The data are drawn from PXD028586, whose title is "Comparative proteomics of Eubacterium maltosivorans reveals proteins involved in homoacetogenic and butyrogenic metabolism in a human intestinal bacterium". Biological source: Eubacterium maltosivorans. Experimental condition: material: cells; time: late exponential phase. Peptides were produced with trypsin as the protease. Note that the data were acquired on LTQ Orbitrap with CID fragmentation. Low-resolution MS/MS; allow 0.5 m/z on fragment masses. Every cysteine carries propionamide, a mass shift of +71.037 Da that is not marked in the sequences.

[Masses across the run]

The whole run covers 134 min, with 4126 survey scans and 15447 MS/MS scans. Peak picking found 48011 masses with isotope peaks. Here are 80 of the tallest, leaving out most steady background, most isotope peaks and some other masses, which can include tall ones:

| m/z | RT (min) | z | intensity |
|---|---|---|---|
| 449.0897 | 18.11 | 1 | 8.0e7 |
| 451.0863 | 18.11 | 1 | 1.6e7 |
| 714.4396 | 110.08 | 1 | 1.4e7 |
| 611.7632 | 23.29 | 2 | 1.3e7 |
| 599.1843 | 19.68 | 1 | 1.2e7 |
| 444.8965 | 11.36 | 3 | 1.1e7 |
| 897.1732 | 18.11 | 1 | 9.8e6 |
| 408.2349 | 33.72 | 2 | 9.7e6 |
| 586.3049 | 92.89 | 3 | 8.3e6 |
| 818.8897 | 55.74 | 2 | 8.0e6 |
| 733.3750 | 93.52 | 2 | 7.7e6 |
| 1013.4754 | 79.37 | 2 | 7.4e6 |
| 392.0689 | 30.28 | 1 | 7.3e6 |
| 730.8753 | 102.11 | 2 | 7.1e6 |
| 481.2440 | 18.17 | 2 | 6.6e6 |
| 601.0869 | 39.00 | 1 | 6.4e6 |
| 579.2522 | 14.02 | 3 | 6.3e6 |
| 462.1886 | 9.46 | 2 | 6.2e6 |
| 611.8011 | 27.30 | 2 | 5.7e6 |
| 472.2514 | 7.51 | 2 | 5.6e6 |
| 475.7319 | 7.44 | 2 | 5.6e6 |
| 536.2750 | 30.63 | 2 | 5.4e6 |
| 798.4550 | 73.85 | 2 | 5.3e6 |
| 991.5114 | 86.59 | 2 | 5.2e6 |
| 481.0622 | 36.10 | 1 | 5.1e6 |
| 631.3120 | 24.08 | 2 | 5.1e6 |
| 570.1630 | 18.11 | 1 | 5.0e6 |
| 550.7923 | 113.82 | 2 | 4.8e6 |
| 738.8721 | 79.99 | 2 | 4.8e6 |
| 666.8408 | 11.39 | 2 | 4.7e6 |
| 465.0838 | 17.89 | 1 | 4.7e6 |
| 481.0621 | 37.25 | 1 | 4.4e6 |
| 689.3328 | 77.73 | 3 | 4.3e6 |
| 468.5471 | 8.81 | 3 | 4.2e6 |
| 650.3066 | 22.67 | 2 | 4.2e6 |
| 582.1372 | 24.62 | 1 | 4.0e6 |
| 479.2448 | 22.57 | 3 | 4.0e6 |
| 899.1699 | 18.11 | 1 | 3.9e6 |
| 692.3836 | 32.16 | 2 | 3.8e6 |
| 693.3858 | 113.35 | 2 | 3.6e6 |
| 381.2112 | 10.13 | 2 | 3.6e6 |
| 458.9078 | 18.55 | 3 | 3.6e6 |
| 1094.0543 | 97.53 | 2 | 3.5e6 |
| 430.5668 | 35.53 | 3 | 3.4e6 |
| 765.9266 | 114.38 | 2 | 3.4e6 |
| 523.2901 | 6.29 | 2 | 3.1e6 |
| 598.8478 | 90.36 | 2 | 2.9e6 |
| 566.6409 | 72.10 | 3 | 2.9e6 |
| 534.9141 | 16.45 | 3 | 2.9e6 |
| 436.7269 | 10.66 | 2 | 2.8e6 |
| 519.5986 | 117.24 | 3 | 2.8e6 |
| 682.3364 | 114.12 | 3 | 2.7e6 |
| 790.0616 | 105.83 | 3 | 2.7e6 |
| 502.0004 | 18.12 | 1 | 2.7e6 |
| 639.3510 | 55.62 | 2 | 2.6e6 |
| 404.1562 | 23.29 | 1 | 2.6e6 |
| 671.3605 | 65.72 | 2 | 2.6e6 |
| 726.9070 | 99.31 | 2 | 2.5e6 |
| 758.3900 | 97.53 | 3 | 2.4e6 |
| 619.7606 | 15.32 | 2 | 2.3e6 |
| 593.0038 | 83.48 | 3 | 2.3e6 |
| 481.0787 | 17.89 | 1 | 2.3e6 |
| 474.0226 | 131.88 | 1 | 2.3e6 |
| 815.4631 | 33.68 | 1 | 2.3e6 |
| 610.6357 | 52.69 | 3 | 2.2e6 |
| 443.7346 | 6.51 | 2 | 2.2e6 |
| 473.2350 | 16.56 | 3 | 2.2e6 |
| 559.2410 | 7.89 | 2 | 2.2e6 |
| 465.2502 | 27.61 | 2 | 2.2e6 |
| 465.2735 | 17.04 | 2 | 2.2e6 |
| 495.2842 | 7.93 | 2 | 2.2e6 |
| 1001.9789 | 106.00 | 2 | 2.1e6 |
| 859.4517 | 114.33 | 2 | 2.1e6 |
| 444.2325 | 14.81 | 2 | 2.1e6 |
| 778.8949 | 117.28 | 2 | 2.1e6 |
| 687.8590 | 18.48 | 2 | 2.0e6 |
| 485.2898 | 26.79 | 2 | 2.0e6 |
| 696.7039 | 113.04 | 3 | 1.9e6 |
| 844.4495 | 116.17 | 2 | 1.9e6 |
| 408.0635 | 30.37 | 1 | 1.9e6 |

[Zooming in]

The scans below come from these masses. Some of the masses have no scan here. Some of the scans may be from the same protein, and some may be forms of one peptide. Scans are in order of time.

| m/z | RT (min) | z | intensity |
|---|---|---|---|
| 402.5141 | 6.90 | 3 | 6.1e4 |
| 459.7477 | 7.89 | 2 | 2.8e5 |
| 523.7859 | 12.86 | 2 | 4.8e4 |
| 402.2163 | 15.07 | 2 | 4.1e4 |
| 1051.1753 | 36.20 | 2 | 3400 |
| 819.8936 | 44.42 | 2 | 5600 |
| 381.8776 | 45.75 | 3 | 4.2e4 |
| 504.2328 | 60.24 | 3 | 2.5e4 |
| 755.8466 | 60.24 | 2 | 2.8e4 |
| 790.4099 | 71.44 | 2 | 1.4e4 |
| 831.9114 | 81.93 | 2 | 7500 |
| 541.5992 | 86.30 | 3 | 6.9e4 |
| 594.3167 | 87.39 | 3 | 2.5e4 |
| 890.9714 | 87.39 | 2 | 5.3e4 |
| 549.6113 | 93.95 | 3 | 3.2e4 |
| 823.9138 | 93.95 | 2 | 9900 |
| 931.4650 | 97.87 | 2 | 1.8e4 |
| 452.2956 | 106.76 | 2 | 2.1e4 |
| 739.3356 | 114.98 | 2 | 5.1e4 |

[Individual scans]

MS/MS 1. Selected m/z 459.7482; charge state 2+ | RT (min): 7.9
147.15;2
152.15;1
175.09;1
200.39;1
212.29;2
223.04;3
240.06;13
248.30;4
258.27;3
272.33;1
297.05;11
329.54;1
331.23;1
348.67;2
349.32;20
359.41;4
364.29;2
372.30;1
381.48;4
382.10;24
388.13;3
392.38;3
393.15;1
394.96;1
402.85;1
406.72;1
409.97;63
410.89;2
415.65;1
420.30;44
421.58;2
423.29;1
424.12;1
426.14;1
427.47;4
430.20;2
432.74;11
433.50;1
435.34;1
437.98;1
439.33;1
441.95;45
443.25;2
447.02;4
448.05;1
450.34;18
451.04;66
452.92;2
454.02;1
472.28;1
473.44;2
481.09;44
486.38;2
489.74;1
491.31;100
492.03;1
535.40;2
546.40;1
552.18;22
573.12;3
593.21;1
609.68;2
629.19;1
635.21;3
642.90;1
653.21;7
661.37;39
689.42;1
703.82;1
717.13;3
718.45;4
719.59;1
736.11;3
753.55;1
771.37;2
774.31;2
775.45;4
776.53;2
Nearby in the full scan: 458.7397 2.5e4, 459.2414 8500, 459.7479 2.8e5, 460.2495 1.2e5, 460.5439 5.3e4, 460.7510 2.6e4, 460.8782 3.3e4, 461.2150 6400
Peptide: EQGLAATTK (firm)
From: Elongation factor Ts (tsf, A0A2A5TA19)
Peak assignments:
* 248.30 = y2
* 349.32 = y3
* 420.30 = y4
* 491.31 = y5
* 661.37 = y7
* 258.27 = b2
* 473.44 = y5-H2O
* 240.06 = b2-H2O
* 297.05 = b3-H2O
* 552.18 = b6-H2O
* 451.04 = parent-H2O++

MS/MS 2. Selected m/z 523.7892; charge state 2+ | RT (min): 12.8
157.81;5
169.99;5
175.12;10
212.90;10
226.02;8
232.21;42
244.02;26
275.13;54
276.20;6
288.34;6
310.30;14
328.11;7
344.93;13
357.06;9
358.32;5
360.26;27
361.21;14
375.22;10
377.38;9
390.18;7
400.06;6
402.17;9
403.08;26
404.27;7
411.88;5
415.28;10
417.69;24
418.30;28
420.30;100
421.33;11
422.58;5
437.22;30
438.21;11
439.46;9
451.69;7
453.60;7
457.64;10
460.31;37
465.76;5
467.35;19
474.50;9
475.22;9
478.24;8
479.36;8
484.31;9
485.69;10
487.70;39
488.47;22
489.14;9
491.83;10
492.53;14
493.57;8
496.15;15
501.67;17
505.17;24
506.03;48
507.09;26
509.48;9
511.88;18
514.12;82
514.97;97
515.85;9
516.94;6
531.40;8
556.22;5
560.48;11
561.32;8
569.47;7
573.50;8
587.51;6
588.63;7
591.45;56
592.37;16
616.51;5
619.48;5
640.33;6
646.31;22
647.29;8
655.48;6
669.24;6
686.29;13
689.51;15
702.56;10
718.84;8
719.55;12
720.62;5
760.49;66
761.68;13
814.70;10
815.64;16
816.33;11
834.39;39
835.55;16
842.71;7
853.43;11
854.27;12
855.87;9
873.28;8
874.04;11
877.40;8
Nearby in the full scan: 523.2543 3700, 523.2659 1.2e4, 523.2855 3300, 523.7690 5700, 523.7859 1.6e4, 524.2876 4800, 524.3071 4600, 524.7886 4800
Peptide: IVDKMVEGR (firm)
From: Elongation factor Ts (tsf, A0A2A5TA19)
Peak assignments:
* 175.12 = y1
* 232.21 = y2
* 460.31 = y4
* 591.45 = y5
* 719.55 = y6
* 834.39 = y7
* 328.11 = b3
* 587.51 = b5
* 686.29 = b6
* 815.64 = b7
* 310.30 = b3-H2O
* 569.47 = b5-H2O
* 514.97 = parent-H2O++
* 592.37 = y5 M+1
* 720.62 = y6 M+1
* 835.55 = y7 M+1

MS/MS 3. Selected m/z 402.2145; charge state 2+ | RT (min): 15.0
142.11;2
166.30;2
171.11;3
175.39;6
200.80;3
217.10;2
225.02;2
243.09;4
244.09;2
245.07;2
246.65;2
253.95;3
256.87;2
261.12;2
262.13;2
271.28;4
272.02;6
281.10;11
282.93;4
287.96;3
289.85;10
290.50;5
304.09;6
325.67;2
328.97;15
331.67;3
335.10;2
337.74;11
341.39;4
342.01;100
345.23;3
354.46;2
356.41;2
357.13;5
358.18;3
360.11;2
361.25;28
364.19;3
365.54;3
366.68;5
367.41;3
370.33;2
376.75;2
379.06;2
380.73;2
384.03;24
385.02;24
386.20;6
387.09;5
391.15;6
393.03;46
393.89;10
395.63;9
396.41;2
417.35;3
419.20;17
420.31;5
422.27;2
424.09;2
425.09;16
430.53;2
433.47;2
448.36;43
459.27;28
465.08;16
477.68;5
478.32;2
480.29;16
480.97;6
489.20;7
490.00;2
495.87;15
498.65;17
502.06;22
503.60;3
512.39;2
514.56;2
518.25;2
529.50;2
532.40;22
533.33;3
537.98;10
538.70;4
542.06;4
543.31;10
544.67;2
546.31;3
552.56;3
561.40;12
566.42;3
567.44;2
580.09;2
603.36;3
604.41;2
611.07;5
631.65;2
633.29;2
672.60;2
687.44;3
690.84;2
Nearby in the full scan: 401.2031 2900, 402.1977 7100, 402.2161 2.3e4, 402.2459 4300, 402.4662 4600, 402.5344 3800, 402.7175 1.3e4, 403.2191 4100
Peptide: EILSADR (fair); ISALEDR (speculative)
More than one sequence is compatible with the scan.
Peak assignments, taking the likeliest candidate:
* 361.25 = y3
* 448.36 = y4
* 561.40 = y5
* 337.74 = y6++
* 543.31 = y5-H2O
* 393.03 = parent-H2O++

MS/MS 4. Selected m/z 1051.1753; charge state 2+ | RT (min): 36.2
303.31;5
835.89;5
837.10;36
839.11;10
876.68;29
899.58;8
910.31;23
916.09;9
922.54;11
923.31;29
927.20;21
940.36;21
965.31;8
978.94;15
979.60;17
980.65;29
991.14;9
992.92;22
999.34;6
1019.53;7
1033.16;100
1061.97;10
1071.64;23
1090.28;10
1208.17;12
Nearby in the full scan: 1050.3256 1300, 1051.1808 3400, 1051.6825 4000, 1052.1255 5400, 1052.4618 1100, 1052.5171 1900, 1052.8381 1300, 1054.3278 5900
Peptide: no confident match

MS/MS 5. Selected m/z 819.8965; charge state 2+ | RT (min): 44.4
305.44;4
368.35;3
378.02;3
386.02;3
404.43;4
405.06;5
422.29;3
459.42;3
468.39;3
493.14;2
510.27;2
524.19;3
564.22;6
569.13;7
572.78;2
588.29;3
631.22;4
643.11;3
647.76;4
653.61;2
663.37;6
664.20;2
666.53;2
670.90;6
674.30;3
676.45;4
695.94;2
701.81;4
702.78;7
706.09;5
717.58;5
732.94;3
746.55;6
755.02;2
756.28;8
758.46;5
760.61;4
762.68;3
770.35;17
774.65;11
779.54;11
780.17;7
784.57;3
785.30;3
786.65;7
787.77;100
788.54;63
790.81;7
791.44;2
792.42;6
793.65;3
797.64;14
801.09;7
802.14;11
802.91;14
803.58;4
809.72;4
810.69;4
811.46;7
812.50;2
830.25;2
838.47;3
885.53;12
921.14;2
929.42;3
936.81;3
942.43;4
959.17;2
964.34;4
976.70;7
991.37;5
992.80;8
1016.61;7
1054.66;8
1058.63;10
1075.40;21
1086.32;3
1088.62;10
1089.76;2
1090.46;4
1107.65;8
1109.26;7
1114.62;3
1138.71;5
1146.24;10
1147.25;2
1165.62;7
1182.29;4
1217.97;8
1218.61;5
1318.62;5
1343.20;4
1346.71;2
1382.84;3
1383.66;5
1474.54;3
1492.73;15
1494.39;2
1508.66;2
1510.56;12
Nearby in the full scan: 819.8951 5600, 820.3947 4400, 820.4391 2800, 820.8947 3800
Peptide: KQENFAEEVAAQM[+15.9949]K (firm)
From: Elongation factor Ts (tsf, A0A2A5TA19)
Peak assignments:
* 422.29 = y3
* 564.22 = y5
* 663.37 = y6
* 792.42 = y7
* 1510.56 = y13
* 756.28 = y13++
* 1075.40 = b9
* 1492.73 = b13
* 368.35 = b3-H2O
* 1058.63 = b9-NH3
* 664.20 = y6 M+1

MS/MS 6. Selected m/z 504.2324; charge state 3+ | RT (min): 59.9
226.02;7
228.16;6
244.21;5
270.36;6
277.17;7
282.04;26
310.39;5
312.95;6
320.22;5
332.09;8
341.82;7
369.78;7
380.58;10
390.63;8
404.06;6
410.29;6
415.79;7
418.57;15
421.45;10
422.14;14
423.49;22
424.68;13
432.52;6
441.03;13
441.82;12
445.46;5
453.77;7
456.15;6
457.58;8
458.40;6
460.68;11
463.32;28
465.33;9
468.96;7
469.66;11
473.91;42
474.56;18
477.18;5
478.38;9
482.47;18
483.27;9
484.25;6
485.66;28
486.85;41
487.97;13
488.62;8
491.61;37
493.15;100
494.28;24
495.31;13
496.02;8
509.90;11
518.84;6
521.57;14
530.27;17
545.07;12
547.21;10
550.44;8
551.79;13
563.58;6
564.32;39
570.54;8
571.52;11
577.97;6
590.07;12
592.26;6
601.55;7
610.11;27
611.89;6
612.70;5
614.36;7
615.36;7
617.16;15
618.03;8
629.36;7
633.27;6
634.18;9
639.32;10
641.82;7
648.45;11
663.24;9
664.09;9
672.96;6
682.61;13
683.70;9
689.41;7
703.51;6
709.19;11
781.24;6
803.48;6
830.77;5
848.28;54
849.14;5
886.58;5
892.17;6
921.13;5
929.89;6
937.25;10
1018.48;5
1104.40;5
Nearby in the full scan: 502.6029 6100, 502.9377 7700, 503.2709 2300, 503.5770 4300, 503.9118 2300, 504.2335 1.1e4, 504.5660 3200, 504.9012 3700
Relative to scan 5, the neutral mass is about 128.10 Da lighter. Shared peaks include scan 5's y3, y5 and y6.
Peptide: QENFAEEVAAQM[+15.9949]K (firm)
From: Elongation factor Ts (tsf, A0A2A5TA19)
Peak assignments:
* 422.14 = y3
* 493.15 = y4
* 564.32 = y5
* 663.24 = y6
* 332.09 = y6++
* 570.54 = y10++
* 590.07 = b5
* 848.28 = b7
* 473.91 = b8++
* 1018.48 = b9
* 509.90 = b9++
* 545.07 = b10++
* 547.21 = y5-NH3
* 465.33 = b8-H2O++
* 494.28 = y4 M+1
* 849.14 = b7 M+1

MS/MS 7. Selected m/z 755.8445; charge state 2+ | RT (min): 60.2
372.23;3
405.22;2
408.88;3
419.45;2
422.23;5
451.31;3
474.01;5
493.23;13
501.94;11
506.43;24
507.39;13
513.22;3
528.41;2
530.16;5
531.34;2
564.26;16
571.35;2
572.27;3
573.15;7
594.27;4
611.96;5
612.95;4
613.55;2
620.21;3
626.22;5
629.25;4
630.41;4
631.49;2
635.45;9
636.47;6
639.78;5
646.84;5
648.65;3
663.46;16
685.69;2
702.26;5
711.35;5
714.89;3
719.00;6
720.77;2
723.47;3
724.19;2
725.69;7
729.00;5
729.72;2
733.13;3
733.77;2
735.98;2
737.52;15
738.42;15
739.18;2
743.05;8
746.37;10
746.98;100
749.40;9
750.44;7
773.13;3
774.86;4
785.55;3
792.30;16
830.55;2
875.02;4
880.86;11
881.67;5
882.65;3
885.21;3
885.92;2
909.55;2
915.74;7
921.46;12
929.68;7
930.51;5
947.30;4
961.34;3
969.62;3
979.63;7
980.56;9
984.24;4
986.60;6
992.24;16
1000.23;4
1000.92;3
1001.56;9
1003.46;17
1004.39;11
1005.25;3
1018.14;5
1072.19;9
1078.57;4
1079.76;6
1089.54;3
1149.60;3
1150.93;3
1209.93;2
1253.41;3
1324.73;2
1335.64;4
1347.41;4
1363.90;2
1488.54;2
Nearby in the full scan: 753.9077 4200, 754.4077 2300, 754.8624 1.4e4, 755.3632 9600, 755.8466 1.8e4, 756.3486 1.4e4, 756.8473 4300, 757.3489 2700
The same neutral mass as scan 6, at another charge and at about the same time. Shared peaks include scan 6's y3, y4, y5 and y6.
Peptide: QENFAEEVAAQM[+15.9949]K (firm)
From: Elongation factor Ts (tsf, A0A2A5TA19)
Peak assignments:
* 422.23 = y3
* 493.23 = y4
* 564.26 = y5
* 663.46 = y6
* 792.30 = y7
* 921.46 = y8
* 992.24 = y9
* 372.23 = b3
* 947.30 = b8
* 1089.54 = b10
* 405.22 = y3-NH3
* 501.94 = b4-NH3
* 572.27 = b5-H2O
* 573.15 = b5-NH3
* 702.26 = b6-NH3
* 1001.56 = b9-NH3
* 746.98 = parent-H2O++

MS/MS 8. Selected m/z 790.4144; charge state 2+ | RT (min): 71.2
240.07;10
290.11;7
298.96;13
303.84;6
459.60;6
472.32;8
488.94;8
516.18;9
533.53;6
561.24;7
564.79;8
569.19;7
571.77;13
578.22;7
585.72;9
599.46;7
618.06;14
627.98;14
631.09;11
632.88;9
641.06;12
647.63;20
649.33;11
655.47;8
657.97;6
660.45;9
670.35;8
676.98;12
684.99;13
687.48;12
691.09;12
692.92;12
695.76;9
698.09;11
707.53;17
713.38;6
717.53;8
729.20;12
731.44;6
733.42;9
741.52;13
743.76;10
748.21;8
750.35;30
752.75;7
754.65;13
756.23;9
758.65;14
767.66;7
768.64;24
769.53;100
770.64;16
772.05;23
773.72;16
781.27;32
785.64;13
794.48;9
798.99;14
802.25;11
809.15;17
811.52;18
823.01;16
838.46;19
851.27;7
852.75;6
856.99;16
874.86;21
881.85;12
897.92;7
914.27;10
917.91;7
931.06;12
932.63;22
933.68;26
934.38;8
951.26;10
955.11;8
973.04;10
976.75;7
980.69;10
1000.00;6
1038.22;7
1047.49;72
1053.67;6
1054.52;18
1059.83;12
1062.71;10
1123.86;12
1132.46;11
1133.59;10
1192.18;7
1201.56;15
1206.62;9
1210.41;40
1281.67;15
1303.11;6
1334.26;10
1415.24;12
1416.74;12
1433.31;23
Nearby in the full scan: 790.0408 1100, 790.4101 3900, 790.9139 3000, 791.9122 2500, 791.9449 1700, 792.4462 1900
Peptide: INAAYDYGGPQLAVK (firm)
From: LytR family transcriptional regulator (CPZ25_009780, A0A4P9CA86)
Peak assignments:
* 655.47 = y6
* 769.53 = y8
* 932.63 = y9
* 1047.49 = y10
* 1210.41 = y11
* 1281.67 = y12
* 676.98 = y13++
* 533.53 = b5
* 811.52 = b7
* 516.18 = b5-NH3
* 851.27 = b8-NH3
* 1132.46 = b11-H2O
* 1416.74 = b14-NH3
* 781.27 = parent-H2O++
* 770.64 = y8 M+1

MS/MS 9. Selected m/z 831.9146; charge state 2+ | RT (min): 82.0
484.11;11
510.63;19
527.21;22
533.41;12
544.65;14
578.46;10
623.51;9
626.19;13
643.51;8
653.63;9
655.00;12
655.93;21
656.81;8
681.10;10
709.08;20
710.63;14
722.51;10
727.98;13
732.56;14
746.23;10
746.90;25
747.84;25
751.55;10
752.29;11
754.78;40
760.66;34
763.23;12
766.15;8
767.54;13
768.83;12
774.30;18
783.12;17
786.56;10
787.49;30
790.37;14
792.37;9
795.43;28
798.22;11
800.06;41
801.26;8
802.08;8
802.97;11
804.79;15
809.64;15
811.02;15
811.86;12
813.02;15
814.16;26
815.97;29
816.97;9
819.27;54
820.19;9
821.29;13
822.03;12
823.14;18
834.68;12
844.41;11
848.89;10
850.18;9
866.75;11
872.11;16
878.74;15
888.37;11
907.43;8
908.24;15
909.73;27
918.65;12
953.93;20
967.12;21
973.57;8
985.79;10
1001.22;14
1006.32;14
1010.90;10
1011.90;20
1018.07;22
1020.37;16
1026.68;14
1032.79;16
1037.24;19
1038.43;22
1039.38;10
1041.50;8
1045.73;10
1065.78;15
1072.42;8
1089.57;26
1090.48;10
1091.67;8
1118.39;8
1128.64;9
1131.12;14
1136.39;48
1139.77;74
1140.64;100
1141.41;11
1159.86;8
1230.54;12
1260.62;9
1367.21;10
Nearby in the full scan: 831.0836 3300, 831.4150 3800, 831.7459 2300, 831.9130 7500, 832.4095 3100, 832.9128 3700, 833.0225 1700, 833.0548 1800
Peptide: VAAEGVVESYIHM[+15.9949]GGK (good)
From: Elongation factor Ts (tsf, A0A2A5TA19)
Peak assignments:
* 821.29 = y7
* 908.24 = y8
* 1037.24 = y9
* 1136.39 = y10
* 527.21 = b6
* 626.19 = b7
* 1118.39 = b11 or y10-H2O

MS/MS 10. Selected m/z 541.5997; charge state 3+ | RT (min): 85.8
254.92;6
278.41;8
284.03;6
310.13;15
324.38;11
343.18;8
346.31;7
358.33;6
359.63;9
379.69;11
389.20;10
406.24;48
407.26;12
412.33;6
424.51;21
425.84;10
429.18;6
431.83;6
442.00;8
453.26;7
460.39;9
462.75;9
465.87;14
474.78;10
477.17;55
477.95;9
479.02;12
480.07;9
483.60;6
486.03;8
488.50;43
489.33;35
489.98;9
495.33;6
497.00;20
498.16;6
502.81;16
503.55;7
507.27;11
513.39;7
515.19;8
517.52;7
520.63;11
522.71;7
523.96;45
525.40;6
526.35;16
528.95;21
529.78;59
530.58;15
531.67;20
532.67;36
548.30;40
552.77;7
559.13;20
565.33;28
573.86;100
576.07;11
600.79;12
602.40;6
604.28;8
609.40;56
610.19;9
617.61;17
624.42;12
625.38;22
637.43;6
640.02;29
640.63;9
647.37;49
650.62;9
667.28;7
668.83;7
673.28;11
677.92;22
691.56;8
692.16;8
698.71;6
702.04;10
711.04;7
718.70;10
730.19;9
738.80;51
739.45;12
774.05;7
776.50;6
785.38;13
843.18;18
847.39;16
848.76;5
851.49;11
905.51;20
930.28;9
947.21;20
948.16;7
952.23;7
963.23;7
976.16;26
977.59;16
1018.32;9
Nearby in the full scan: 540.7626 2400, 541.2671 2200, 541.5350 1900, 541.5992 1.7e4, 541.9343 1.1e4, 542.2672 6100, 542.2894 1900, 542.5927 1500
Against scan 5, this peptide measures about 16.00 Da lighter. Moved by the same mass: scan 5's y3 to 406.24, y5 to 548.30, y7 to 776.50.
Peptide: KQENFAEEVAAQMK (firm)
From: Elongation factor Ts (tsf, A0A2A5TA19)
Peak assignments:
* 406.24 = y3
* 477.17 = y4
* 548.30 = y5
* 776.50 = y7
* 905.51 = y8
* 453.26 = y8++
* 847.39 = b7
* 424.51 = b7++
* 573.86 = b10++
* 609.40 = b11++
* 673.28 = b12++
* 738.80 = b13++
* 324.38 = b5++ or y6++
* 488.50 = b8++ or y9++
* 647.37 = y6 or b5
* 407.26 = y3 M+1

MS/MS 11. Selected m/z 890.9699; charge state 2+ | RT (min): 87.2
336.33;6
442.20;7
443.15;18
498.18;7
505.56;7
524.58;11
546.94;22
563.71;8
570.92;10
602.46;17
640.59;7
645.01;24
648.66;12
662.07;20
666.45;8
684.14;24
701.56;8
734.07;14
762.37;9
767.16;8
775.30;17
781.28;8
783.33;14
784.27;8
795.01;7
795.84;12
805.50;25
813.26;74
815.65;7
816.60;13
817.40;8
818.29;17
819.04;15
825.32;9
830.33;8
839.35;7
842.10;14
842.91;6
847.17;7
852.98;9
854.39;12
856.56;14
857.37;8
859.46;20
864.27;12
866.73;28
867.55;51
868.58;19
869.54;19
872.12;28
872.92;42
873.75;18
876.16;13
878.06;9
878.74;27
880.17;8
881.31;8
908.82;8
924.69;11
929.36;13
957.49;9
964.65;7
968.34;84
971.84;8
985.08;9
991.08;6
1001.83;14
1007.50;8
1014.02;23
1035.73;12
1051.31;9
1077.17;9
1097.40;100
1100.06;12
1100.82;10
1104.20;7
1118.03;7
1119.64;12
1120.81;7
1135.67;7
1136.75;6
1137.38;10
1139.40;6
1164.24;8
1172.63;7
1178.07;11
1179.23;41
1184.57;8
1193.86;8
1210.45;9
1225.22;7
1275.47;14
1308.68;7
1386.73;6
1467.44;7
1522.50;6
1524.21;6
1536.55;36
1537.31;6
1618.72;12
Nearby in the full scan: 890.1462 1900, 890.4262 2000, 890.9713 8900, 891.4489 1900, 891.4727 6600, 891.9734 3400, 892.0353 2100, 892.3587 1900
Peptide: DVVEQLEAPVVETQPK (firm)
From: ATP-dependent Clp protease ATP-binding subunit ClpX (clpX, A0A4P9CCG0)
Peak assignments:
* 968.34 = y9
* 1097.40 = y10
* 1210.45 = y11
* 443.15 = b4
* 684.14 = b6
* 813.26 = b7
* 1308.68 = b12

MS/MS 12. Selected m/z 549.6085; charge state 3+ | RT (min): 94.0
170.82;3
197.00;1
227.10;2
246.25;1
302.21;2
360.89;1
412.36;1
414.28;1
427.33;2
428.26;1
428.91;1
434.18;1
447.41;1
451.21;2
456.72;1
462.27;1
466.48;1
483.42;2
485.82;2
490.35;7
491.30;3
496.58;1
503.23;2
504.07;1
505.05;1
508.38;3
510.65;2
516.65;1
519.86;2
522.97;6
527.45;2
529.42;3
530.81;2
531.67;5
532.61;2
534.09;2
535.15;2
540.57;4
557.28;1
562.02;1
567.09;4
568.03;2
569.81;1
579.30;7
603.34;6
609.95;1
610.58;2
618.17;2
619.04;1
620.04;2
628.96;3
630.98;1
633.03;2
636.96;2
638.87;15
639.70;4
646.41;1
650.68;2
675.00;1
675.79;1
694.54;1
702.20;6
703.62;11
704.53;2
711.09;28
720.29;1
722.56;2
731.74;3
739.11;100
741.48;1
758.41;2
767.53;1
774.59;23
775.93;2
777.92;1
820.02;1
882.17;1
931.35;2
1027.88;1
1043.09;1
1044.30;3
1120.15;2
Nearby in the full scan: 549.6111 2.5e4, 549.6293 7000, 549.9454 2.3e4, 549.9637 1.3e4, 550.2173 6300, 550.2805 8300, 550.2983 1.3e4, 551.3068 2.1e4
Peptide: VAAEGVVESYIHMGGK (firm)
From: Elongation factor Ts (tsf, A0A2A5TA19)
Peak assignments:
* 529.42 = y5
* 638.87 = y12++
* 703.62 = y13++
* 739.11 = y14++
* 774.59 = y15++
* 527.45 = b6

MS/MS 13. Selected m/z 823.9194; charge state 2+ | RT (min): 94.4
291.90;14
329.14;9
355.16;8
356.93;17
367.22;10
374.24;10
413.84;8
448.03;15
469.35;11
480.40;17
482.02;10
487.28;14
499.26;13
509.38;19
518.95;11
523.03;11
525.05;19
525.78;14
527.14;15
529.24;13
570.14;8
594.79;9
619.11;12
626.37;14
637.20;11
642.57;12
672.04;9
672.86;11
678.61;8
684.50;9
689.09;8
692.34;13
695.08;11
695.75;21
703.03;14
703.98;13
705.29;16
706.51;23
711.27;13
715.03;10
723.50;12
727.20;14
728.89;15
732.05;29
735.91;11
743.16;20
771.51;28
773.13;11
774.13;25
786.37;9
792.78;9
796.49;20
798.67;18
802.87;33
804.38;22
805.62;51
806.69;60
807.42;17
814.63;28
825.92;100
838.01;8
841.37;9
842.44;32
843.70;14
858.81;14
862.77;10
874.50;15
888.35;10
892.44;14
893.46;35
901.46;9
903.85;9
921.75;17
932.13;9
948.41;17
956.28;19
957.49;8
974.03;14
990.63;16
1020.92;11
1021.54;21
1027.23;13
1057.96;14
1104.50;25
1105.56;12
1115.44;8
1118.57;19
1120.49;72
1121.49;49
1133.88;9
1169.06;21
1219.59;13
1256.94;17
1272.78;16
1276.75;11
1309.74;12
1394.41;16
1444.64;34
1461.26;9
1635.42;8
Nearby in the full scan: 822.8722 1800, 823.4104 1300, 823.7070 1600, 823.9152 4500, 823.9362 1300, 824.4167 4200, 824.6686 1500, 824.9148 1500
Compared with scan 9, this peptide measures about 15.99 Da lighter. Recurring here: scan 9's b6 and b7. Shifted by that mass: that scan's y7 to 805.62, y8 to 892.44, y9 to 1021.54, y10 to 1120.49.
Peptide: VAAEGVVESYIHMGGK (firm)
From: Elongation factor Ts (tsf, A0A2A5TA19)
Peak assignments:
* 529.24 = y5
* 805.62 = y7
* 892.44 = y8
* 1021.54 = y9
* 1120.49 = y10
* 1219.59 = y11
* 1276.75 = y12
* 527.14 = b6
* 626.37 = b7
* 842.44 = b9
* 1118.57 = b11
* 374.24 = y4-H2O
* 509.38 = b6-H2O
* 499.26 = a6
* 1121.49 = y10 M+1

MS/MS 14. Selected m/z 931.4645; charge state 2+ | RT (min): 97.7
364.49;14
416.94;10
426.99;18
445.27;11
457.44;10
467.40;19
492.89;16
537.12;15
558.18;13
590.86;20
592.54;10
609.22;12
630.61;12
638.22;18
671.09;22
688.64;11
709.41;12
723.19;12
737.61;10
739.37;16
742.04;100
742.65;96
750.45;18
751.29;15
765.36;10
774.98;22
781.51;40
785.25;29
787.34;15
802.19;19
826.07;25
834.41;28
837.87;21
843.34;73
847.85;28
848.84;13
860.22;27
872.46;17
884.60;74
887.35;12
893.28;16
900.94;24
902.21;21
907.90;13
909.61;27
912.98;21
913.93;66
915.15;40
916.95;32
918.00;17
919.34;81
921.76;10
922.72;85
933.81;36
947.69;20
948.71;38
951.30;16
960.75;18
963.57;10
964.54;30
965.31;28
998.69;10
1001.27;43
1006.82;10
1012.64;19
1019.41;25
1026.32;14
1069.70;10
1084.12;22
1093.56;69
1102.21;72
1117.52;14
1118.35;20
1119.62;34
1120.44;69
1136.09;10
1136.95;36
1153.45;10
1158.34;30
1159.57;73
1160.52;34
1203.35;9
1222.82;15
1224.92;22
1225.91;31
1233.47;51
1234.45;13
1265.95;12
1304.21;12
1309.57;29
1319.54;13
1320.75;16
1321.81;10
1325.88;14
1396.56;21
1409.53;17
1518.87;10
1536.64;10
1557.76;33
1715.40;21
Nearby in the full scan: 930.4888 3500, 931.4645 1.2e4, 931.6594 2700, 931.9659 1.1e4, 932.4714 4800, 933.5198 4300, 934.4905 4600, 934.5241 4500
Peptide: FLYESESYTPSANLLK (firm)
From: LytR family transcriptional regulator (CPZ25_009780, A0A4P9CA86)
Peak assignments:
* 558.18 = y5
* 742.65 = y7
* 843.34 = y8
* 1093.56 = y10
* 1309.57 = y12
* 1019.41 = b8
* 1120.44 = b9
* 922.72 = parent-H2O++

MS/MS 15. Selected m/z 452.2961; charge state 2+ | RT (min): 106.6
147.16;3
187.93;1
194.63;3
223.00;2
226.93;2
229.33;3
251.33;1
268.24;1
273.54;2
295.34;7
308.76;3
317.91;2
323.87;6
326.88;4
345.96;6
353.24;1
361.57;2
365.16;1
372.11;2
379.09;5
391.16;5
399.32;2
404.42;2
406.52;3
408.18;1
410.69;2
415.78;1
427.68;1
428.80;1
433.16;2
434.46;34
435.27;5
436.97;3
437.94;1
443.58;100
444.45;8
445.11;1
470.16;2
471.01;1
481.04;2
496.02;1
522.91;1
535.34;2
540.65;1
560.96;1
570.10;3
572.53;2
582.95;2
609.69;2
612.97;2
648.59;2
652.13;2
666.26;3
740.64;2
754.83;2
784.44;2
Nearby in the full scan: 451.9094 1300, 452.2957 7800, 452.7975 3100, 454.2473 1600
Peptide: not identified

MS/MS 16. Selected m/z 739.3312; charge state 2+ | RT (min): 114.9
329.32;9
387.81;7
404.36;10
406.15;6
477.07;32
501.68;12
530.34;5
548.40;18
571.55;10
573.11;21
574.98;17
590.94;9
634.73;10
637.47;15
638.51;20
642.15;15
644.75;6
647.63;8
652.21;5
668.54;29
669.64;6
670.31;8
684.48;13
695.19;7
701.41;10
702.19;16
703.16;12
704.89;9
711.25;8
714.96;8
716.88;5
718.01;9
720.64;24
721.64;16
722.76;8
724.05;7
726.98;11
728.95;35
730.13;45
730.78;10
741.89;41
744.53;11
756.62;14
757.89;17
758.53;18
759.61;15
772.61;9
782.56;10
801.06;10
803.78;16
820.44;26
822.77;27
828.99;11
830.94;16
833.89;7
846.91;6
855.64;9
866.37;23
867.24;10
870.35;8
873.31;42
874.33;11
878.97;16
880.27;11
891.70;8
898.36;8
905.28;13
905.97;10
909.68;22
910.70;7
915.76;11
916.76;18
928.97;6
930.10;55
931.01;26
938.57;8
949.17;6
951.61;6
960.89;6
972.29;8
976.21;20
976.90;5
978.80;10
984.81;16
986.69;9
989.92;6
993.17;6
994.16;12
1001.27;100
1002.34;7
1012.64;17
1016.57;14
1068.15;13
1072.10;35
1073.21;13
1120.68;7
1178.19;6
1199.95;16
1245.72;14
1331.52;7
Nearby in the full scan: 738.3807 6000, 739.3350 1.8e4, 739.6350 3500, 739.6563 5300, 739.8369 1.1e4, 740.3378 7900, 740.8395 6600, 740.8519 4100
Against scan 10, this peptide measures about 145.13 Da lighter. The peaks in common include that scan's y3, y4 and y8. Shifted by that mass: scan 10's b7 to 702.19 (b6 here).
Peptide: [-17.0265]-QENFAEEVAAQMK (firm)
From: Elongation factor Ts (tsf, A0A2A5TA19)
Peak assignments:
* 406.15 = y3
* 477.07 = y4
* 905.28 = y8
* 976.21 = y9
* 573.11 = b5
* 702.19 = b6
* 930.10 = b8
* 1001.27 = b9
* 1072.10 = b10
* 1331.52 = b12
* 730.13 = parent-H2O++
* 931.01 = b8 M+1
* 1002.34 = b9 M+1
* 1073.21 = b10 M+1

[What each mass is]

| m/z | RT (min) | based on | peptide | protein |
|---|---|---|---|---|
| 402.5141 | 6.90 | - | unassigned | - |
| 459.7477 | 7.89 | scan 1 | EQGLAATTK | tsf |
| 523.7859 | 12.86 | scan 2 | IVDKMVEGR | tsf |
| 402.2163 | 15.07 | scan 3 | EILSADR (uncertain) | - |
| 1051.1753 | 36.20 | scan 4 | unassigned | - |
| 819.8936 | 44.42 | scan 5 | KQENFAEEVAAQM[+15.9949]K | tsf |
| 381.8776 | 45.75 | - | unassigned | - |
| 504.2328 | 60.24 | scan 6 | QENFAEEVAAQM[+15.9949]K | tsf |
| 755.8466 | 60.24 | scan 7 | QENFAEEVAAQM[+15.9949]K | tsf |
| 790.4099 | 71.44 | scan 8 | INAAYDYGGPQLAVK | LytR family transcriptional regulator (A0A4P9CA86) |
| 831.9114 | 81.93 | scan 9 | VAAEGVVESYIHM[+15.9949]GGK | tsf |
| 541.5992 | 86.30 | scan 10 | KQENFAEEVAAQMK | tsf |
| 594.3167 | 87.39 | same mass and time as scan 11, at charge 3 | DVVEQLEAPVVETQPK | clpX |
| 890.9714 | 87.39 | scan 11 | DVVEQLEAPVVETQPK | clpX |
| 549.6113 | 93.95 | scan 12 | VAAEGVVESYIHMGGK | tsf |
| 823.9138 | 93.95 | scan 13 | VAAEGVVESYIHMGGK | tsf |
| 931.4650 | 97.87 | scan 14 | FLYESESYTPSANLLK | LytR family transcriptional regulator (A0A4P9CA86) |
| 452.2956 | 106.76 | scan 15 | unassigned | - |
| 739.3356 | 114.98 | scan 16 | [-17.0265]-QENFAEEVAAQMK | tsf |

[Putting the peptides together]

- Scans 1, 2, 5, 6, 7, 9, 10, 12, 13 and 16: 5 peptides of Elongation factor Ts (tsf, A0A2A5TA19). These scans cover residues 40-48, 53-68, 137-145 and 200-213 of its 213 residues.
- Scans 8 and 14: 2 peptides of LytR family transcriptional regulator (CPZ25_009780, A0A4P9CA86). These scans cover residues 190-204 and 389-404 of its 491 residues.